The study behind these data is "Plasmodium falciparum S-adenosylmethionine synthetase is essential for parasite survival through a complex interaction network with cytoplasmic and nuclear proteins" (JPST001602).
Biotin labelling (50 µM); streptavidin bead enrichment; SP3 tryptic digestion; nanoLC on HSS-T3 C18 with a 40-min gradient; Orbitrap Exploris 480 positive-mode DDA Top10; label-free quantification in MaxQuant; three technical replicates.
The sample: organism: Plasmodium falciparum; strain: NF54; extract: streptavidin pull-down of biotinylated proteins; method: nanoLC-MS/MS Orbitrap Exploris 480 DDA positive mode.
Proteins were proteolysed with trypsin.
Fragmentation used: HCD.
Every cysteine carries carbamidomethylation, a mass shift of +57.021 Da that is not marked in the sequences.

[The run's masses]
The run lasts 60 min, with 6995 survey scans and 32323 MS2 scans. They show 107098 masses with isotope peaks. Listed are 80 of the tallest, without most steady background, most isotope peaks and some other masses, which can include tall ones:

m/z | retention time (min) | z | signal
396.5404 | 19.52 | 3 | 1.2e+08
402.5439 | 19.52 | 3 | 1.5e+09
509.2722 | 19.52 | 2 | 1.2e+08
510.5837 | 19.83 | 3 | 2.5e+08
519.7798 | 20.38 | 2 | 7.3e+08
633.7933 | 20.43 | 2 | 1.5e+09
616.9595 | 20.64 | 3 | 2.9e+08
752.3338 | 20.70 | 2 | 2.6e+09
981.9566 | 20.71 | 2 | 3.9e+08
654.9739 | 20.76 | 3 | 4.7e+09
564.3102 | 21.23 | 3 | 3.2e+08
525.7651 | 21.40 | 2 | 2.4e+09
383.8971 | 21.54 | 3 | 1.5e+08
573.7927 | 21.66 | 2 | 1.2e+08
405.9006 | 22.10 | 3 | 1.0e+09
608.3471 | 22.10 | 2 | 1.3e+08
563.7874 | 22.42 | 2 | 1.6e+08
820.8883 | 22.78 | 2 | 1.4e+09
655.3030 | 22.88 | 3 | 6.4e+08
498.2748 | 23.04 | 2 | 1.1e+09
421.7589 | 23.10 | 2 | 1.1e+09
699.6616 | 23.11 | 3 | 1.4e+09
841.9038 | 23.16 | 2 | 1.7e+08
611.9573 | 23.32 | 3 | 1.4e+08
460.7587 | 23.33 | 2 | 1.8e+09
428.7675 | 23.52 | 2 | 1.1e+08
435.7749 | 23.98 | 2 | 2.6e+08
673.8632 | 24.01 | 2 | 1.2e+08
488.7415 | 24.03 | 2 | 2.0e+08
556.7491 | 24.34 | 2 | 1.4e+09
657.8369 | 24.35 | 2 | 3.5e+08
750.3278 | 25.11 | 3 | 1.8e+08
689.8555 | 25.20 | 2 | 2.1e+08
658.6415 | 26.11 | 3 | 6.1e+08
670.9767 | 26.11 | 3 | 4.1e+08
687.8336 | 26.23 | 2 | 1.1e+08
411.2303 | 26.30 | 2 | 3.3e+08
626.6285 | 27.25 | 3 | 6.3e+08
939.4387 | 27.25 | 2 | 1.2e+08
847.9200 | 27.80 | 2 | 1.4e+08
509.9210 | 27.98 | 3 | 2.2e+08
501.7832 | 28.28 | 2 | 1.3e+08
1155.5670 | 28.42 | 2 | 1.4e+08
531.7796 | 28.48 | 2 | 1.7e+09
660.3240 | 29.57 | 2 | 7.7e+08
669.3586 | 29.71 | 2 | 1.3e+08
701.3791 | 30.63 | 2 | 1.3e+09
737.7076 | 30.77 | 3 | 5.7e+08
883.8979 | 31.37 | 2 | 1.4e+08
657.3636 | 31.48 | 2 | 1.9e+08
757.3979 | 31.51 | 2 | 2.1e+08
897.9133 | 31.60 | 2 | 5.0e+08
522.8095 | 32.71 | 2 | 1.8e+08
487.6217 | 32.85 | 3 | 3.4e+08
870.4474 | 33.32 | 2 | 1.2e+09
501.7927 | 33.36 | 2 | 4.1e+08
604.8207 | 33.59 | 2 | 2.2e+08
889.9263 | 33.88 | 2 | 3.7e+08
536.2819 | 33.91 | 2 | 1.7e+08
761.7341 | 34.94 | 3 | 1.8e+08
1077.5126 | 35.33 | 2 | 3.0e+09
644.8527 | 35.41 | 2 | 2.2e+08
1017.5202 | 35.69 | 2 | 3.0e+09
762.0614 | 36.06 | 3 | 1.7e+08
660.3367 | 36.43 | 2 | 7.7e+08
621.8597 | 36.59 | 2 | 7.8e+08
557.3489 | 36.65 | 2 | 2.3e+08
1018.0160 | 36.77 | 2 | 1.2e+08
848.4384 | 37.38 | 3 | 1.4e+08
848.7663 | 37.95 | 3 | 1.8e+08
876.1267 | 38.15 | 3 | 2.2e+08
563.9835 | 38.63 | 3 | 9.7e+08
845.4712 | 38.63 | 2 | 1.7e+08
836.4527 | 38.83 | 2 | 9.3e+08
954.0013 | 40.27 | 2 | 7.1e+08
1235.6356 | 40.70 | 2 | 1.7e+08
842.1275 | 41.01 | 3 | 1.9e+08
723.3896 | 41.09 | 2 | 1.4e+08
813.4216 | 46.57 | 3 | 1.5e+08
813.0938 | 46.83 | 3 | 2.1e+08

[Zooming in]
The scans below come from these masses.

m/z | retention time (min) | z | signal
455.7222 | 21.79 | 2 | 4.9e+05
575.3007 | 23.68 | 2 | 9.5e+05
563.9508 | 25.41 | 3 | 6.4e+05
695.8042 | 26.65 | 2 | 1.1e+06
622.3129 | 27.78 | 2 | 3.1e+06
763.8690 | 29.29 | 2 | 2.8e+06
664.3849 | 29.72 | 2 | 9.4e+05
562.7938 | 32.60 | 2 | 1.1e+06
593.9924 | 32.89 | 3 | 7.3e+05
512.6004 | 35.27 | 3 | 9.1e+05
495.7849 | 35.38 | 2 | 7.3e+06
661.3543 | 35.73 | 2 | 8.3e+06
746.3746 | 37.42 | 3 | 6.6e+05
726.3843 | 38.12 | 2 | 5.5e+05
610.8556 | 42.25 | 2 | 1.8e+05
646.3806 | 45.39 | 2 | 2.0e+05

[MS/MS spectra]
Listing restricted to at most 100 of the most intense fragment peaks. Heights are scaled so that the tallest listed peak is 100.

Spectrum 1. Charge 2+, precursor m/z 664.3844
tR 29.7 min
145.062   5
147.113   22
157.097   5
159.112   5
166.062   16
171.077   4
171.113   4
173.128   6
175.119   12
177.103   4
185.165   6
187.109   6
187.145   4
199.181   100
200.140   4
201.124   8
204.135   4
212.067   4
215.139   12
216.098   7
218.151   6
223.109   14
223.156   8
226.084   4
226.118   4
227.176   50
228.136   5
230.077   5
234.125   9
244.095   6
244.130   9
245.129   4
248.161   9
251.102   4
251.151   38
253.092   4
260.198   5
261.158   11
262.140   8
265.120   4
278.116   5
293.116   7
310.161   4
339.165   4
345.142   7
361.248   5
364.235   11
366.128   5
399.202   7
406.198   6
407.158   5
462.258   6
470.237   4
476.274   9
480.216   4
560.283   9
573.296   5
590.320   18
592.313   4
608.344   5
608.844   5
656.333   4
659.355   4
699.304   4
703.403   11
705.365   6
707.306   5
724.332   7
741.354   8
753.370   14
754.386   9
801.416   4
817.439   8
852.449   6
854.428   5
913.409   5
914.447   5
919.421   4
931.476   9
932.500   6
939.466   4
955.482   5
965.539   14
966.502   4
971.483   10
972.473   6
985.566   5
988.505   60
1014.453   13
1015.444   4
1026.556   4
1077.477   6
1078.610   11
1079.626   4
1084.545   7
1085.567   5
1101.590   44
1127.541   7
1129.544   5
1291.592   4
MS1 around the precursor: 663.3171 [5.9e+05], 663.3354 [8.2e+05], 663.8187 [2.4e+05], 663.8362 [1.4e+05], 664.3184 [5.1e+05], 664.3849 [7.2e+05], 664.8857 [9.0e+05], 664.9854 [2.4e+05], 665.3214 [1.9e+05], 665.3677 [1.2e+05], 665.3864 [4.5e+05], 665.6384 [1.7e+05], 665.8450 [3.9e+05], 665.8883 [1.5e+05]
Matched peaks: 147.113 y1 +K, 248.161 y2 +T, 361.248 y3 +I, 476.274 y4 +D, 590.320 y5 +N, 703.403 y6 +I, 817.439 y7 +N, 931.476 y8 +N, 988.505 y9 +G, 1101.590 y10 +I, 227.176 b2 +LI, 573.296 y5-NH3, 914.447 y8-NH3, 971.483 y9-NH3, 1084.545 y10-NH3, 608.344 b6-NH3, 199.181 a2, 171.113 internal IG, 187.145 internal IT-CO, 200.140 internal NI-CO, 215.139 internal IT, 228.136 internal NI, 230.077 internal ND, 399.202 internal IGNN
First choice: LIIGNNINDITK (secure)

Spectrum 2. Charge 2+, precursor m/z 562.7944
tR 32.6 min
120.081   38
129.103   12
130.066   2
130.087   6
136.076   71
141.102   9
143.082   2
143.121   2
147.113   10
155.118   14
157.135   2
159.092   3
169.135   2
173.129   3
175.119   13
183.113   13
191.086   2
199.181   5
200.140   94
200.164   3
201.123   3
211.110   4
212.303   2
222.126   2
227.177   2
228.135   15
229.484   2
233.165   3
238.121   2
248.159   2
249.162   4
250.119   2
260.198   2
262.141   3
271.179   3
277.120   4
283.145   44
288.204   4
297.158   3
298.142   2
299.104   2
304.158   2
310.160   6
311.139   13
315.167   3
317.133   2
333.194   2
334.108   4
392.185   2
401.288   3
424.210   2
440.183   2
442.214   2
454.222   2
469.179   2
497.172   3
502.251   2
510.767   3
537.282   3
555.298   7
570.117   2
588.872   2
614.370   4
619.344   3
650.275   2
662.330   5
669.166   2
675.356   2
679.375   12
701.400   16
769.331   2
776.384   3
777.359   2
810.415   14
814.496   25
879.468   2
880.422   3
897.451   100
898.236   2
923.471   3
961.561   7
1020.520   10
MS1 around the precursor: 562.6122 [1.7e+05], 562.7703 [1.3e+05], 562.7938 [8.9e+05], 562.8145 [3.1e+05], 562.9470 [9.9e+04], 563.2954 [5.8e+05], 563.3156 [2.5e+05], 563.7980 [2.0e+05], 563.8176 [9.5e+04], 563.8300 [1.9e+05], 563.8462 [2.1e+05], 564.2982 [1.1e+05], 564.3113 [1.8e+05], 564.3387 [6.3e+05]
Matched peaks: 175.119 y1 +R, 288.204 y2 +L, 401.288 y3 +I, 679.375 y5 +DY, 810.415 y6 +M, 897.451 y7 +S, 228.135 b2 +NI, 315.167 b3 +S, 271.179 y2-NH3, 880.422 y7-NH3, 211.110 b2-NH3, 297.158 b3-H2O, 298.142 b3-NH3, 200.140 a2, 173.129 internal IS-CO, 183.113 internal IS-H2O, 199.181 internal IL-CO, 201.123 internal IS, 227.177 internal IL, 334.108 internal SMD, 392.185 internal DYI, 497.172 internal SMDY, 136.076 Y immonium
First choice: NISMDYILR (secure)

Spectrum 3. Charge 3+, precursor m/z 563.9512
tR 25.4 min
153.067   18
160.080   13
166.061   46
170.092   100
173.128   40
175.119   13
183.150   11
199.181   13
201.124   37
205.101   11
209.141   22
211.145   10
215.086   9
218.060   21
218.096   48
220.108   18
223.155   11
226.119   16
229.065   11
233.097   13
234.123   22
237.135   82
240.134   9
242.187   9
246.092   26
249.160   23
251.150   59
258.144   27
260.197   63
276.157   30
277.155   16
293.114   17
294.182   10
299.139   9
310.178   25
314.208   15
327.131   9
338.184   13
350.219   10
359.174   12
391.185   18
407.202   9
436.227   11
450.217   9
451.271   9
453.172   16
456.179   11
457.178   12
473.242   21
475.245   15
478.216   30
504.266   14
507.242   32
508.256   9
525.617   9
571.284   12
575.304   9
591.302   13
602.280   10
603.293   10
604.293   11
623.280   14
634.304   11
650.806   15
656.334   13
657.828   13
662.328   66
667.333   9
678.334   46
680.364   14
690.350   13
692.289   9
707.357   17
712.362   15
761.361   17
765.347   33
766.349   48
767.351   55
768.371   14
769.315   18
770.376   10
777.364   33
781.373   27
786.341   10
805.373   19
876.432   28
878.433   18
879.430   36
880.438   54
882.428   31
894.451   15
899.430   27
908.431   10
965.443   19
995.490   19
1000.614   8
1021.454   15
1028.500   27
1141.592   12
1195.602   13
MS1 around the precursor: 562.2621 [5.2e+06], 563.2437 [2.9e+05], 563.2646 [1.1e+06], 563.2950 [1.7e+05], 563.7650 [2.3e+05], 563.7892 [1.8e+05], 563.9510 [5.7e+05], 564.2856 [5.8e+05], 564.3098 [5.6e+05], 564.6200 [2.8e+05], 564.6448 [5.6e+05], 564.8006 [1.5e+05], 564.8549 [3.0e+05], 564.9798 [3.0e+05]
Matched peaks: 276.157 y2 +EK, 391.185 y3 +D, 478.216 y4 +S, 591.302 y5 +L, 678.334 y6 +S, 650.806 y11²⁺, 707.357 y12²⁺ +L, 277.155 b2 +IY, 656.334 b5 +LHE, 899.430 b7 +NE, 450.217 b7²⁺, 258.144 y2-H2O, 995.490 b8-NH3, 1195.602 b10-NH3, 249.160 a2
First choice: IYLHENEISLSDEK (secure)

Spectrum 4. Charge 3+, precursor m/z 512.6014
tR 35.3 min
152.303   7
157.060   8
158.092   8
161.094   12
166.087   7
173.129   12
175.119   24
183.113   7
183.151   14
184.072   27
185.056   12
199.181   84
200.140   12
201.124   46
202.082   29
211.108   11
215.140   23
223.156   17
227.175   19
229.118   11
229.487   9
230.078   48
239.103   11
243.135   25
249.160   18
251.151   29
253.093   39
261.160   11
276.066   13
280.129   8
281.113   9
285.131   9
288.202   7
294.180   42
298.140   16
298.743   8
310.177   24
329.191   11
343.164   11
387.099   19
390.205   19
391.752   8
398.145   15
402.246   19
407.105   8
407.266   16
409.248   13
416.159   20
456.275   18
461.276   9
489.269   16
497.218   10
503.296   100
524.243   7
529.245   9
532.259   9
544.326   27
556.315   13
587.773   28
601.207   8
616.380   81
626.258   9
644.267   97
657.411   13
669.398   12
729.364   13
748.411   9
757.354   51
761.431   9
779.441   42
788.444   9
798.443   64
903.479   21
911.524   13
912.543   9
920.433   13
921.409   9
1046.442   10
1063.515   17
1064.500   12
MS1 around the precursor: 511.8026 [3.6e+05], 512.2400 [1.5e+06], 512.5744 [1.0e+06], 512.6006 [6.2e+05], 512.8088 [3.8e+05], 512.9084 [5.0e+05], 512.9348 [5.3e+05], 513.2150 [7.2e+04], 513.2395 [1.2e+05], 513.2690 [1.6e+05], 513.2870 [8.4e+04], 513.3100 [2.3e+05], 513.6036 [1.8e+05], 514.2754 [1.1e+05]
Matched peaks: 175.119 y1 +R, 288.202 y2 +L, 402.246 y3 +N, 503.296 y4 +T, 616.380 y5 +L, 779.441 y6 +Y, 253.093 b2 +HD, 416.159 b3 +Y, 529.245 b4 +L, 644.267 b5 +D, 757.354 b6 +I, 920.433 b7 +Y, 158.092 y1-NH3, 761.431 y6-H2O, 398.145 b3-H2O, 626.258 b5-H2O, 729.364 a6
First choice: HDYLDIYLTNLR (secure)
Probably mixed in: NDIECDMLHIFK/3 at m/z 512.24, with 230.078 b2, 294.180 y2, 343.164 b3, 407.266 y3, 544.326 y4, 657.411 y5, 903.479 y7, 1063.515 y8

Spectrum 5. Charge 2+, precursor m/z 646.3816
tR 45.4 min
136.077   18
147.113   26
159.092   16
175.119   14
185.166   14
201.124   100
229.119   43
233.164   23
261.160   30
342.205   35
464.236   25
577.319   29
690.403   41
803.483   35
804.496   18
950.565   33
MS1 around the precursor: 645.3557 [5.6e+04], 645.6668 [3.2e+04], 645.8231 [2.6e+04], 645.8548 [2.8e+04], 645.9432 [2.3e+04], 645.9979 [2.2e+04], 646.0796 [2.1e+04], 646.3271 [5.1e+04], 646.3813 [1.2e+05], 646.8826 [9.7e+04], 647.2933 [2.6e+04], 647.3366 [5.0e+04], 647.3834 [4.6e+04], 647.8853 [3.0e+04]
Matched peaks: 147.113 y1 +K, 464.236 y4 +TTD, 577.319 y5 +L, 690.403 y6 +I, 803.483 y7 +I, 950.565 y8 +F, 229.119 b2 +DI, 342.205 b3 +L, 201.124 a2, 233.164 internal LF-CO, 261.160 internal LF
First choice: DILFIILTTDK (secure)

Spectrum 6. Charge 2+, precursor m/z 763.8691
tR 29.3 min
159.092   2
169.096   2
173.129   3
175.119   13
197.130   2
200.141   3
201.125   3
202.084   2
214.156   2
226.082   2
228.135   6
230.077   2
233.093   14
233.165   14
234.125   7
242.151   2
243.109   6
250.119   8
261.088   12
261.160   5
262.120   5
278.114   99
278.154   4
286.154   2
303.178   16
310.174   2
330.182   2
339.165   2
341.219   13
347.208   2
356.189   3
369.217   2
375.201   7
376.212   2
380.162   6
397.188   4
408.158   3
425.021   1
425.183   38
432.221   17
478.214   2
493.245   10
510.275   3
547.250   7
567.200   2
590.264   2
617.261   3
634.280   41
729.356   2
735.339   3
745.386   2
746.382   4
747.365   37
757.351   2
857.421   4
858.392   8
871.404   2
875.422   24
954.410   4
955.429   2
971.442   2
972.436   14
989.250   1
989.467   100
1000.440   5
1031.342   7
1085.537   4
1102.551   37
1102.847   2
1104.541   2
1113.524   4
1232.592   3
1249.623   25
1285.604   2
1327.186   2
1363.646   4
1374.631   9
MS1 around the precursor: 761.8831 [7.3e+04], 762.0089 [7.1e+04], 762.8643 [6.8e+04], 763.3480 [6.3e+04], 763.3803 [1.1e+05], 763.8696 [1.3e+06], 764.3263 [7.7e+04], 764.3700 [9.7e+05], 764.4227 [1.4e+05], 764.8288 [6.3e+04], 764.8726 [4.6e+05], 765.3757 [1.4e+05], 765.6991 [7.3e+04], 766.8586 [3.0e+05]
Matched peaks: 175.119 y1 +R, 303.178 y2 +Q, 432.221 y3 +E, 547.250 y4 +D, 634.280 y5 +S, 747.365 y6 +L, 875.422 y7 +Q, 989.467 y8 +N, 1102.551 y9 +I, 1249.623 y10 +F, 278.114 b2 +YN, 425.183 b3 +F, 286.154 y2-NH3, 729.356 y6-H2O, 857.421 y7-H2O, 858.392 y7-NH3, 972.436 y8-NH3, 1232.592 y10-NH3, 261.088 b2-NH3, 408.158 b3-NH3, 250.119 a2, 397.188 a3, 173.129 internal LS-CO, 200.141 internal IN-CO, 201.125 internal LS, 214.156 internal QL-CO, 228.135 internal IN, 233.165 internal FI-CO, 234.125 internal NF-CO, 242.151 internal QL, 243.109 internal NQ, 261.160 internal FI, 262.120 internal NF, 375.201 internal NFI
First choice: YNFINQLSDEQR (secure)

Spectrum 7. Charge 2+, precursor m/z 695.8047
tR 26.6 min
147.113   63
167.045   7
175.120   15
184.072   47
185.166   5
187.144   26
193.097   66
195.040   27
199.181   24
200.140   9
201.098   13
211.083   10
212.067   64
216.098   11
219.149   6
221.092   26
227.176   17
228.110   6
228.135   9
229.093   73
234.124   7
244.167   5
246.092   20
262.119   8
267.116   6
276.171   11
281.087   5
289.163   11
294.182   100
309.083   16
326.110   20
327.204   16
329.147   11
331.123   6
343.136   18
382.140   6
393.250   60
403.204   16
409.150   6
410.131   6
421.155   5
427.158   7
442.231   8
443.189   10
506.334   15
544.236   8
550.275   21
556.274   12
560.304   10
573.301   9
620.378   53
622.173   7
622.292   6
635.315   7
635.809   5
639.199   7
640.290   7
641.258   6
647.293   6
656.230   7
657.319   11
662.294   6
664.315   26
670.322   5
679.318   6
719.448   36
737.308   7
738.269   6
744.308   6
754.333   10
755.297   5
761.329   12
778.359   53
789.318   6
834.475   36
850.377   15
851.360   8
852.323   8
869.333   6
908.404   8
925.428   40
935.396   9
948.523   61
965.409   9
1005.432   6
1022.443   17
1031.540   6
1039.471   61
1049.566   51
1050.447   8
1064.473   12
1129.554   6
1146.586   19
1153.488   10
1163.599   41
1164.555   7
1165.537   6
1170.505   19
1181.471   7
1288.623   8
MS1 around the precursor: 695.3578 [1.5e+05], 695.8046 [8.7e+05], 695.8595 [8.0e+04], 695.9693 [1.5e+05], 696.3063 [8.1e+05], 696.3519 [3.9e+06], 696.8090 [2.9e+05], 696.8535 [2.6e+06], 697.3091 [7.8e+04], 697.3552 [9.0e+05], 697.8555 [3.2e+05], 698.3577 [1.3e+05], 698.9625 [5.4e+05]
Matched peaks: 175.120 y1 +R, 289.163 y2 +N, 403.204 y3 +N, 550.275 y4 +F, 664.315 y5 +N, 778.359 y6 +N, 925.428 y7 +F, 1039.471 y8 +N, 1170.505 y9 +M, 221.092 b2 +GY, 647.293 y5-NH3, 761.329 y6-NH3, 908.404 y7-NH3, 1022.443 y8-NH3, 1153.488 y9-NH3, 193.097 a2
First choice: GYMNFNNFNNR (secure)
Probably mixed in: NNNTNDVNIVFK/2 at m/z 696.35, with 147.113 y1, 229.093 b2, 294.182 y2, 343.136 b3, 393.250 y3, 506.334 y4, 620.378 y5, 719.448 y6, 834.475 y7, 1049.566 y9, 1163.599 y10

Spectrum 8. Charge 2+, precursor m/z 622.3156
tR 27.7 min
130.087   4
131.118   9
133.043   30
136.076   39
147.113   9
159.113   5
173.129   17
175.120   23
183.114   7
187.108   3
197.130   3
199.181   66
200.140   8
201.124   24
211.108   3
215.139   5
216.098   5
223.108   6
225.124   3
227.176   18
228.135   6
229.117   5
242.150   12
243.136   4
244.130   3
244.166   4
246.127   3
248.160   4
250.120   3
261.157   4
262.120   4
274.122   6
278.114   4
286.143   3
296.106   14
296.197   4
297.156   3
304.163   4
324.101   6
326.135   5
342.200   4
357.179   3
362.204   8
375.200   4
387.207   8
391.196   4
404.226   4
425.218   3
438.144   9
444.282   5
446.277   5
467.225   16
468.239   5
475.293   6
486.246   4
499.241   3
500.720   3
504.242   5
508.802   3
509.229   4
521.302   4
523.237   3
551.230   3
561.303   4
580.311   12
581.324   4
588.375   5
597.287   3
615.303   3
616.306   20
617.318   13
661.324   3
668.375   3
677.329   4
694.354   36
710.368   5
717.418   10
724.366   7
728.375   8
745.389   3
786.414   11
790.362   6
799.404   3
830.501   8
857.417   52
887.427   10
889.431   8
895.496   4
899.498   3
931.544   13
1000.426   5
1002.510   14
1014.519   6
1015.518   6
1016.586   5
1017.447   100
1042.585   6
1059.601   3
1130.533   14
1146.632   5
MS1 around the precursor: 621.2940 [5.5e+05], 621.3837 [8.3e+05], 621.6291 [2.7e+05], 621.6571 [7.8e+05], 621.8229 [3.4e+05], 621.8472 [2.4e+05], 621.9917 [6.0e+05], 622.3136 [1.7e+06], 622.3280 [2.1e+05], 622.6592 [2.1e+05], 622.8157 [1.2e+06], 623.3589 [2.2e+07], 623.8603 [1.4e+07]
Matched peaks: 175.120 y1 +R, 304.163 y2 +E, 467.225 y3 +Y, 580.311 y4 +I, 694.354 y5 +N, 857.417 y6 +Y, 1017.447 y7 +C, 509.229 y7²⁺, 1130.533 y8 +L, 227.176 b2 +LL, 387.207 b3 +C, 677.329 y5-NH3, 1000.426 y7-NH3, 500.720 y7-NH3²⁺, 199.181 a2, 200.140 internal NI-CO, 228.135 internal NI, 246.127 internal LC-CO, 250.120 internal YN-CO, 274.122 internal LC, 278.114 internal YN, 296.106 internal CY-CO, 324.101 internal CY, 391.196 internal YNI, 438.144 internal CYN, 551.230 internal LCYN, 133.043 C(cam) immonium, 136.076 Y immonium
First choice: LLCYNIYER (secure)

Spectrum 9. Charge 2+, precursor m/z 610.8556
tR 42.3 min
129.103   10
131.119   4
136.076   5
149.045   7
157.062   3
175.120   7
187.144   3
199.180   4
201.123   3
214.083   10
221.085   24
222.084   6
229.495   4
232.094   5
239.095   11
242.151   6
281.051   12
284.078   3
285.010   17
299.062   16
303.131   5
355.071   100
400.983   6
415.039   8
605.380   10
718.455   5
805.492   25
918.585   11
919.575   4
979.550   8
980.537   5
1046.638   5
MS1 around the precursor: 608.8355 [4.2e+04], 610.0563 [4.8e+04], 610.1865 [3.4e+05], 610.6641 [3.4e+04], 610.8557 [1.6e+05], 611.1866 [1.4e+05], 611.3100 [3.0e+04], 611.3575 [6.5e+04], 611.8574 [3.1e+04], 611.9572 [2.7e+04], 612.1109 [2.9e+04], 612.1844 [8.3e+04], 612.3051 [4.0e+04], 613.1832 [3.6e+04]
Matched peaks: 175.120 y1 +R, 605.380 y5, 718.455 y6 +I, 805.492 y7 +S, 918.585 y8 +L, 1046.638 y10 +GA, 232.094 b3 +SSG, 303.131 b4 +A, 157.062 b2-H2O, 214.083 b3-H2O, 242.151 internal GAL
First choice: SSGALSIFGLIR (secure)

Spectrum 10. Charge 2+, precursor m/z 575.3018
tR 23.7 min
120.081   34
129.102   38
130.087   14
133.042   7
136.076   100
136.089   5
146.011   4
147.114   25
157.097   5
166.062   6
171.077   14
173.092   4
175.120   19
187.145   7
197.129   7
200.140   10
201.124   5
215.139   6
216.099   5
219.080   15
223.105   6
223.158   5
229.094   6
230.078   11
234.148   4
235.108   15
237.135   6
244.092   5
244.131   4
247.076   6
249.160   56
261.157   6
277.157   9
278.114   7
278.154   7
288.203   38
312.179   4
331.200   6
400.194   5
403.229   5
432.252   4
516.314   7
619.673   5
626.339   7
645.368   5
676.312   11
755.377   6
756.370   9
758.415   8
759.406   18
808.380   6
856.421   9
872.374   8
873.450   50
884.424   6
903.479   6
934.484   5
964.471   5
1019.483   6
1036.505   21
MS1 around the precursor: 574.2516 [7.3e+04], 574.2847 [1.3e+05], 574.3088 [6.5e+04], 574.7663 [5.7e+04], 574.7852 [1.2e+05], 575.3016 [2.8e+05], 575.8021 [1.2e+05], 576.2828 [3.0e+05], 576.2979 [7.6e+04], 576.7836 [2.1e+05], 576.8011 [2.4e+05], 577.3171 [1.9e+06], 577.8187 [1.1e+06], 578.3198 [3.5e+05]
Matched peaks: 175.120 y1 +R, 288.203 y2 +I, 403.229 y3 +D, 516.314 y4 +I, 645.368 y5 +E, 759.406 y6 +N, 873.450 y7 +N, 1036.505 y8 +Y, 277.157 b2 +IY, 856.421 y7-NH3, 1019.483 y8-NH3, 249.160 a2, 216.099 internal NE-CO, 229.094 internal NN, 244.092 internal NE, 278.114 internal YN, 136.076 Y immonium
First choice: IYNNEIDIR (secure)

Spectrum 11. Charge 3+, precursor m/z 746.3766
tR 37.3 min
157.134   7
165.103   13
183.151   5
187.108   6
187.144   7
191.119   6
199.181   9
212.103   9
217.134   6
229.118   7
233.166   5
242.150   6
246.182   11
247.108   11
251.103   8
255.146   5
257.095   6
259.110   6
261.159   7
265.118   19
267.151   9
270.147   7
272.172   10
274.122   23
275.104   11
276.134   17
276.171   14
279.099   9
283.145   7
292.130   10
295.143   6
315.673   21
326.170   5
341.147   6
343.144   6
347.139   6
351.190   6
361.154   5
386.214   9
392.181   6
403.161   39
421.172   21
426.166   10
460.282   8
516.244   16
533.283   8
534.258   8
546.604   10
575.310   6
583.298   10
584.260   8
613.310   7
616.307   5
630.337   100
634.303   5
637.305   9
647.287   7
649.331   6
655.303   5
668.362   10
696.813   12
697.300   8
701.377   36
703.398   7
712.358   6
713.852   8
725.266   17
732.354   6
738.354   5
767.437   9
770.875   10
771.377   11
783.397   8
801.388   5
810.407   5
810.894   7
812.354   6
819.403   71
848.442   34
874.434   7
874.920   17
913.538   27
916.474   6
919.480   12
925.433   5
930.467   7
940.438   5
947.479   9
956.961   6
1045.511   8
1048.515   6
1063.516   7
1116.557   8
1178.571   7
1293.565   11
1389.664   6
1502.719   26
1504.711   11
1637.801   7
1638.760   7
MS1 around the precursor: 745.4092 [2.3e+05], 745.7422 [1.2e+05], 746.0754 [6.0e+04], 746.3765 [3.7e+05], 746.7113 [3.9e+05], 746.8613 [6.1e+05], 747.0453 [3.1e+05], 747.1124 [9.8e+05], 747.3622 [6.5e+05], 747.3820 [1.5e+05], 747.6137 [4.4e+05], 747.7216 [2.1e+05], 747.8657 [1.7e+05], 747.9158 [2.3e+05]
Matched peaks: 272.172 y2 +PR, 386.214 y3 +N, 533.283 y4 +F, 630.337 y5 +P, 315.673 y5²⁺, 701.377 y6 +A, 351.190 y6²⁺, 848.442 y7 +F, 919.480 y8 +A, 1048.515 y9 +E, 1502.719 y13, 274.122 b2 +IC, 361.154 b3 +S, 1389.664 b12, 255.146 y2-NH3, 613.310 y5-NH3, 930.467 y16-NH3²⁺, 343.144 b3-H2O, 326.170 internal PLD, 347.139 internal CSV, 584.260 internal PLDEE
First choice: ICSVFKPLDEEAFAPFNPR (secure)
Probably mixed in: EYQIIDYFFQPNECSHPLKDDVVK/4 at m/z 746.86, with 246.182 y2, 421.172 b3, 534.258 b4, 703.398 y6, 913.538 y8, 925.433 b7, 1637.801 y14

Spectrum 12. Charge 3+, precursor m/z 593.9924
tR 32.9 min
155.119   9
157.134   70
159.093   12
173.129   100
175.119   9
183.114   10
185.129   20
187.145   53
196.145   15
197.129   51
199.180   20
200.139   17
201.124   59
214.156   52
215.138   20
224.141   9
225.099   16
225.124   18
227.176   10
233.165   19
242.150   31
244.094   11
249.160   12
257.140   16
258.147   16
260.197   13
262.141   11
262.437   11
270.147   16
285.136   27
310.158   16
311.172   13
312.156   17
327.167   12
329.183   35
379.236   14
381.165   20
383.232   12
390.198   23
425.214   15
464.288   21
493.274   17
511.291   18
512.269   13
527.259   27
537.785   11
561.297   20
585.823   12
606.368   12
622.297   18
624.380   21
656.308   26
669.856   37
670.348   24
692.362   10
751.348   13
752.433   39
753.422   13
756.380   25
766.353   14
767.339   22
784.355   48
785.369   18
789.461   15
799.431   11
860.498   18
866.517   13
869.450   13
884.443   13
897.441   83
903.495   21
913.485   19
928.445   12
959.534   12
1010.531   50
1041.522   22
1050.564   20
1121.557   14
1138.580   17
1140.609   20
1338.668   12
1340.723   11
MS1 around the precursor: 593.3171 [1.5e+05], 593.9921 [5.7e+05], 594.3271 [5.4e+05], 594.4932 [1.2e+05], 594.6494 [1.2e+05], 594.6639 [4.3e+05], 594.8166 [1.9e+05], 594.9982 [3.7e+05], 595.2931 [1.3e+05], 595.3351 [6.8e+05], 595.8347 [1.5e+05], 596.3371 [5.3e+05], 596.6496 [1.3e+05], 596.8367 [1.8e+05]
Matched peaks: 390.198 y3 +NEK, 527.259 y4 +H, 656.308 y5 +E, 784.355 y6 +Q, 897.441 y7 +L, 1010.531 y8 +I, 1138.580 y9 +Q, 669.856 y11²⁺ +SL, 242.150 b2 +QL, 329.183 b3 +S, 258.147 y2-H2O, 766.353 y6-H2O, 767.339 y6-NH3, 1121.557 y9-NH3, 224.141 b2-H2O, 225.124 b2-NH3, 311.172 b3-H2O, 312.156 b3-NH3, 511.291 b5-H2O, 512.269 b5-NH3, 624.380 b6-H2O, 752.433 b7-H2O, 753.422 b7-NH3, 214.156 a2
First choice: QLSISLQILQEHNEK (secure)

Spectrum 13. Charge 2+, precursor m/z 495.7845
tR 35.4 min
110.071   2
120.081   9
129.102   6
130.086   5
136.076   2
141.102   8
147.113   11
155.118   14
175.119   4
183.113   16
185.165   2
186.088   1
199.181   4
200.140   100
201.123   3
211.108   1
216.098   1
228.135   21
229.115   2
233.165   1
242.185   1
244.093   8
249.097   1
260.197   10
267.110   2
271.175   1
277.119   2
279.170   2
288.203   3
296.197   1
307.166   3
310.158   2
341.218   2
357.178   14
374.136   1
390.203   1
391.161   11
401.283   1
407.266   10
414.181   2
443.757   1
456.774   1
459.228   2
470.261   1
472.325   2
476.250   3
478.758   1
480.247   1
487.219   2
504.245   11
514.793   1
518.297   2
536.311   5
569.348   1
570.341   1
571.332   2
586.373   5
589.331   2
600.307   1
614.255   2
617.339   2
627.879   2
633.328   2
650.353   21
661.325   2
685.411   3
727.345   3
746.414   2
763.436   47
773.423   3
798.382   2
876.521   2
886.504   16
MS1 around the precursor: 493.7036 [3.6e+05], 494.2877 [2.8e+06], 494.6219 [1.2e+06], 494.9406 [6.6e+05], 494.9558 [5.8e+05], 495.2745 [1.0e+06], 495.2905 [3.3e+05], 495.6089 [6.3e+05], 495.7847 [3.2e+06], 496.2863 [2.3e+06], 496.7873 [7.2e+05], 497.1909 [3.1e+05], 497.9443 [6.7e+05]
Matched peaks: 147.113 y1 +K, 260.197 y2 +L, 407.266 y3 +F, 536.311 y4 +E, 650.353 y5 +N, 763.436 y6 +I, 876.521 y7 +I, 228.135 b2 +NI, 341.218 b3 +I, 129.102 y1-H2O, 130.086 y1-NH3, 242.185 y2-H2O, 518.297 y4-H2O, 633.328 y5-NH3, 746.414 y6-NH3, 211.108 b2-NH3, 200.140 a2, 216.098 internal NE-CO, 244.093 internal NE, 277.119 internal EF, 357.178 internal INE, 390.203 internal EFL, 391.161 internal NEF, 470.261 internal IINE, 504.245 internal INEF, 120.081 F immonium
First choice: NIINEFLK (secure)
Probably mixed in: EHFAELAVNAILR/3 at m/z 494.94, with 175.119 y1, 267.110 b2, 288.203 y2, 414.181 b3, 472.325 y4, 586.373 y5, 614.255 b5, 727.345 b6, 798.382 b7

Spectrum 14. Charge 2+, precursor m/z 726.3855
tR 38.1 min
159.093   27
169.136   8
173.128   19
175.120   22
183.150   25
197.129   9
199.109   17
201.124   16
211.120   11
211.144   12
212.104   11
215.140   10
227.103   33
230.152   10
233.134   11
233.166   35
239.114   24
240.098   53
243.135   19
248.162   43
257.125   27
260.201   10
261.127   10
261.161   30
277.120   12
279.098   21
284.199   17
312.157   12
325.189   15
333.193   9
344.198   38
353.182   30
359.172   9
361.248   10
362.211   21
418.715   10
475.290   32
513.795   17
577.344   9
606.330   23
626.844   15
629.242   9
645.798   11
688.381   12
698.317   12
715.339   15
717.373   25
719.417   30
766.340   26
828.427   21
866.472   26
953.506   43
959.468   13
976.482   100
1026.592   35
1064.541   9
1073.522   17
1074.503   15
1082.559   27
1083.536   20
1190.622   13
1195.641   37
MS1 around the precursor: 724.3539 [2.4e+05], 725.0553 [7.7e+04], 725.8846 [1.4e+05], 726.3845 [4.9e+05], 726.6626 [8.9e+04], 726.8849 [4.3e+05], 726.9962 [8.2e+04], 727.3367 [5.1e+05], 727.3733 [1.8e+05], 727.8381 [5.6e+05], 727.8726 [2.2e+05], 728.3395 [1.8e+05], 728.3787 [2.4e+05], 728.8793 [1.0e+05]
Matched peaks: 248.162 y2 +TK, 361.248 y3 +I, 475.290 y4 +N, 606.330 y5 +M, 719.417 y6 +L, 866.472 y7 +F, 953.506 y8 +S, 1082.559 y9 +E, 1195.641 y10 +L, 257.125 b2 +QQ, 230.152 y2-H2O, 1064.541 y9-H2O, 239.114 b2-H2O, 240.098 b2-NH3, 353.182 b3-NH3, 715.339 b6-H2O, 828.427 b7-H2O, 959.468 b8-H2O, 1073.522 b9-H2O, 1074.503 b9-NH3, 717.373 p-H2O²⁺, 197.129 internal IT-H2O, 215.140 internal IT, 233.166 internal FL-CO, 243.135 internal LE, 261.161 internal FL
First choice: QQLESFLMNITK (secure)

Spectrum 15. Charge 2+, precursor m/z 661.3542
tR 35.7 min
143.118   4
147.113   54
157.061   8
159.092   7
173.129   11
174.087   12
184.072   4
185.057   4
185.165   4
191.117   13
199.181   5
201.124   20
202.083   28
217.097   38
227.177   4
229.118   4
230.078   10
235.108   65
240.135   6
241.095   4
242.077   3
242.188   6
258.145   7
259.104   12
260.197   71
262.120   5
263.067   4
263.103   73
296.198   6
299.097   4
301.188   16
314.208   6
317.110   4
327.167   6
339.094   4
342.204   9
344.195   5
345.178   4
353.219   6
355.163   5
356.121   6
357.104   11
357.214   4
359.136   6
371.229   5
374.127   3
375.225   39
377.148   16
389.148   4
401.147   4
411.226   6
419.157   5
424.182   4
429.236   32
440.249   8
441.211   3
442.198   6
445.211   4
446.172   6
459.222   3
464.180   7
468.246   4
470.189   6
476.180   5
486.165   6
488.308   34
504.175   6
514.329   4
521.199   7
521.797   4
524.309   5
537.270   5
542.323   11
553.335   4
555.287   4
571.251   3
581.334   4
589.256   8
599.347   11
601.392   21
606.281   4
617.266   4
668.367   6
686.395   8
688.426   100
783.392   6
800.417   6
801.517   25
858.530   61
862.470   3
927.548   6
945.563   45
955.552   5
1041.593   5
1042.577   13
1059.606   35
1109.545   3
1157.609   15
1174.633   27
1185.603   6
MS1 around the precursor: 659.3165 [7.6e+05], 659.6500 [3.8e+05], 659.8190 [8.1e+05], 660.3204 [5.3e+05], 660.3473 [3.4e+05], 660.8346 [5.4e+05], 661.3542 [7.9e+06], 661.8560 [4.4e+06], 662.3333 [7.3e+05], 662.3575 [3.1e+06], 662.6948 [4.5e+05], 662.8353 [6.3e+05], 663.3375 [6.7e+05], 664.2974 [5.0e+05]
Matched peaks: 147.113 y1 +K, 260.197 y2 +I, 375.225 y3 +D, 488.308 y4 +L, 601.392 y5 +L, 688.426 y6 +S, 801.517 y7 +I, 858.530 y8 +G, 945.563 y9 +S, 1059.606 y10 +N, 1174.633 y11 +D, 263.103 b2 +FD, 377.148 b3 +N, 464.180 b4 +S, 521.199 b5 +G, 242.188 y2-H2O, 357.214 y3-H2O, 927.548 y9-H2O, 1041.593 y10-H2O, 1042.577 y10-NH3, 521.797 y10-NH3²⁺, 1157.609 y11-NH3, 359.136 b3-H2O, 446.172 b4-H2O, 504.175 b5-NH3, 235.108 a2, 173.129 internal IS-CO, 174.087 internal NS-CO, 184.072 internal NS-H2O, 199.181 internal LL-CO, 201.124 internal IS, 202.083 internal NS, 227.177 internal LL, 229.118 internal LD, 230.078 internal DN, 240.135 internal SGI-H2O, 241.095 internal NSG-H2O, 258.145 internal SGI, 259.104 internal NSG, 296.198 internal ISL-H2O, 299.097 internal DNS-H2O, 314.208 internal ISL, 317.110 internal DNS, 342.204 internal LLD, 345.178 internal SGIS, 371.229 internal GISL, 429.236 internal SLLD
First choice: FDNSGISLLDIK (secure)

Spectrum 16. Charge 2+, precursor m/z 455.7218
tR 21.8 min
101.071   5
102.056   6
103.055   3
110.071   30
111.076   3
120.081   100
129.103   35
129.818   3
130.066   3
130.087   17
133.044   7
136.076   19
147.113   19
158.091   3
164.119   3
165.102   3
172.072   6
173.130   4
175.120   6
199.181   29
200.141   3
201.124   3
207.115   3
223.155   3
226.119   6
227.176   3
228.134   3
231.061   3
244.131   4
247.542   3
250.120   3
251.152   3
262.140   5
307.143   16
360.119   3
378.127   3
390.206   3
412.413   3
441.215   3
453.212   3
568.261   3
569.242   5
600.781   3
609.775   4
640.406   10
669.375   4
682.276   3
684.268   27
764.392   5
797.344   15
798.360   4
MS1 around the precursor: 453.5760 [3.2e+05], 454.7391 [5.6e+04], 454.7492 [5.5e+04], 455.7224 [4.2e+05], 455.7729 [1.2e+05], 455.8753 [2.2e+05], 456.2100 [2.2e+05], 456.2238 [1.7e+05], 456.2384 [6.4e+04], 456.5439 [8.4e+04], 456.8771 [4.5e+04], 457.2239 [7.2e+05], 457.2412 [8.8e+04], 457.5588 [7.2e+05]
Matched peaks: 147.113 y1 +K, 307.143 y2 +C, 569.242 y4 +DF, 684.268 y5 +D, 797.344 y6 +I, 227.176 b2 +II, 129.103 y1-H2O, 130.087 y1-NH3, 199.181 a2, 231.061 internal DD, 378.127 internal DDF, 120.081 F immonium, 133.044 C(cam) immonium
First choice: IIDDFCK (favoured)

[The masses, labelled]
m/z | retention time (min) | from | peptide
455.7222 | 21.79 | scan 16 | IIDDFCK (uncertain)
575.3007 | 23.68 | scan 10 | IYNNEIDIR
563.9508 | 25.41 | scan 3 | IYLHENEISLSDEK
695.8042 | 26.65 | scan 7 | GYMNFNNFNNR
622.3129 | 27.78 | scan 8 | LLCYNIYER
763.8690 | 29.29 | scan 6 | YNFINQLSDEQR
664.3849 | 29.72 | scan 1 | LIIGNNINDITK
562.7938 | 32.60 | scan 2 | NISMDYILR
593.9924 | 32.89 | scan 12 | QLSISLQILQEHNEK
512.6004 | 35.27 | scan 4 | HDYLDIYLTNLR
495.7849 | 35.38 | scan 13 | NIINEFLK
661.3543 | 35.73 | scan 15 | FDNSGISLLDIK
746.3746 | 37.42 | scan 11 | ICSVFKPLDEEAFAPFNPR
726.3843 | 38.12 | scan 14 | QQLESFLMNITK
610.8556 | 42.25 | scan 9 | SSGALSIFGLIR
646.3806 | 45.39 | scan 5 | DILFIILTTDK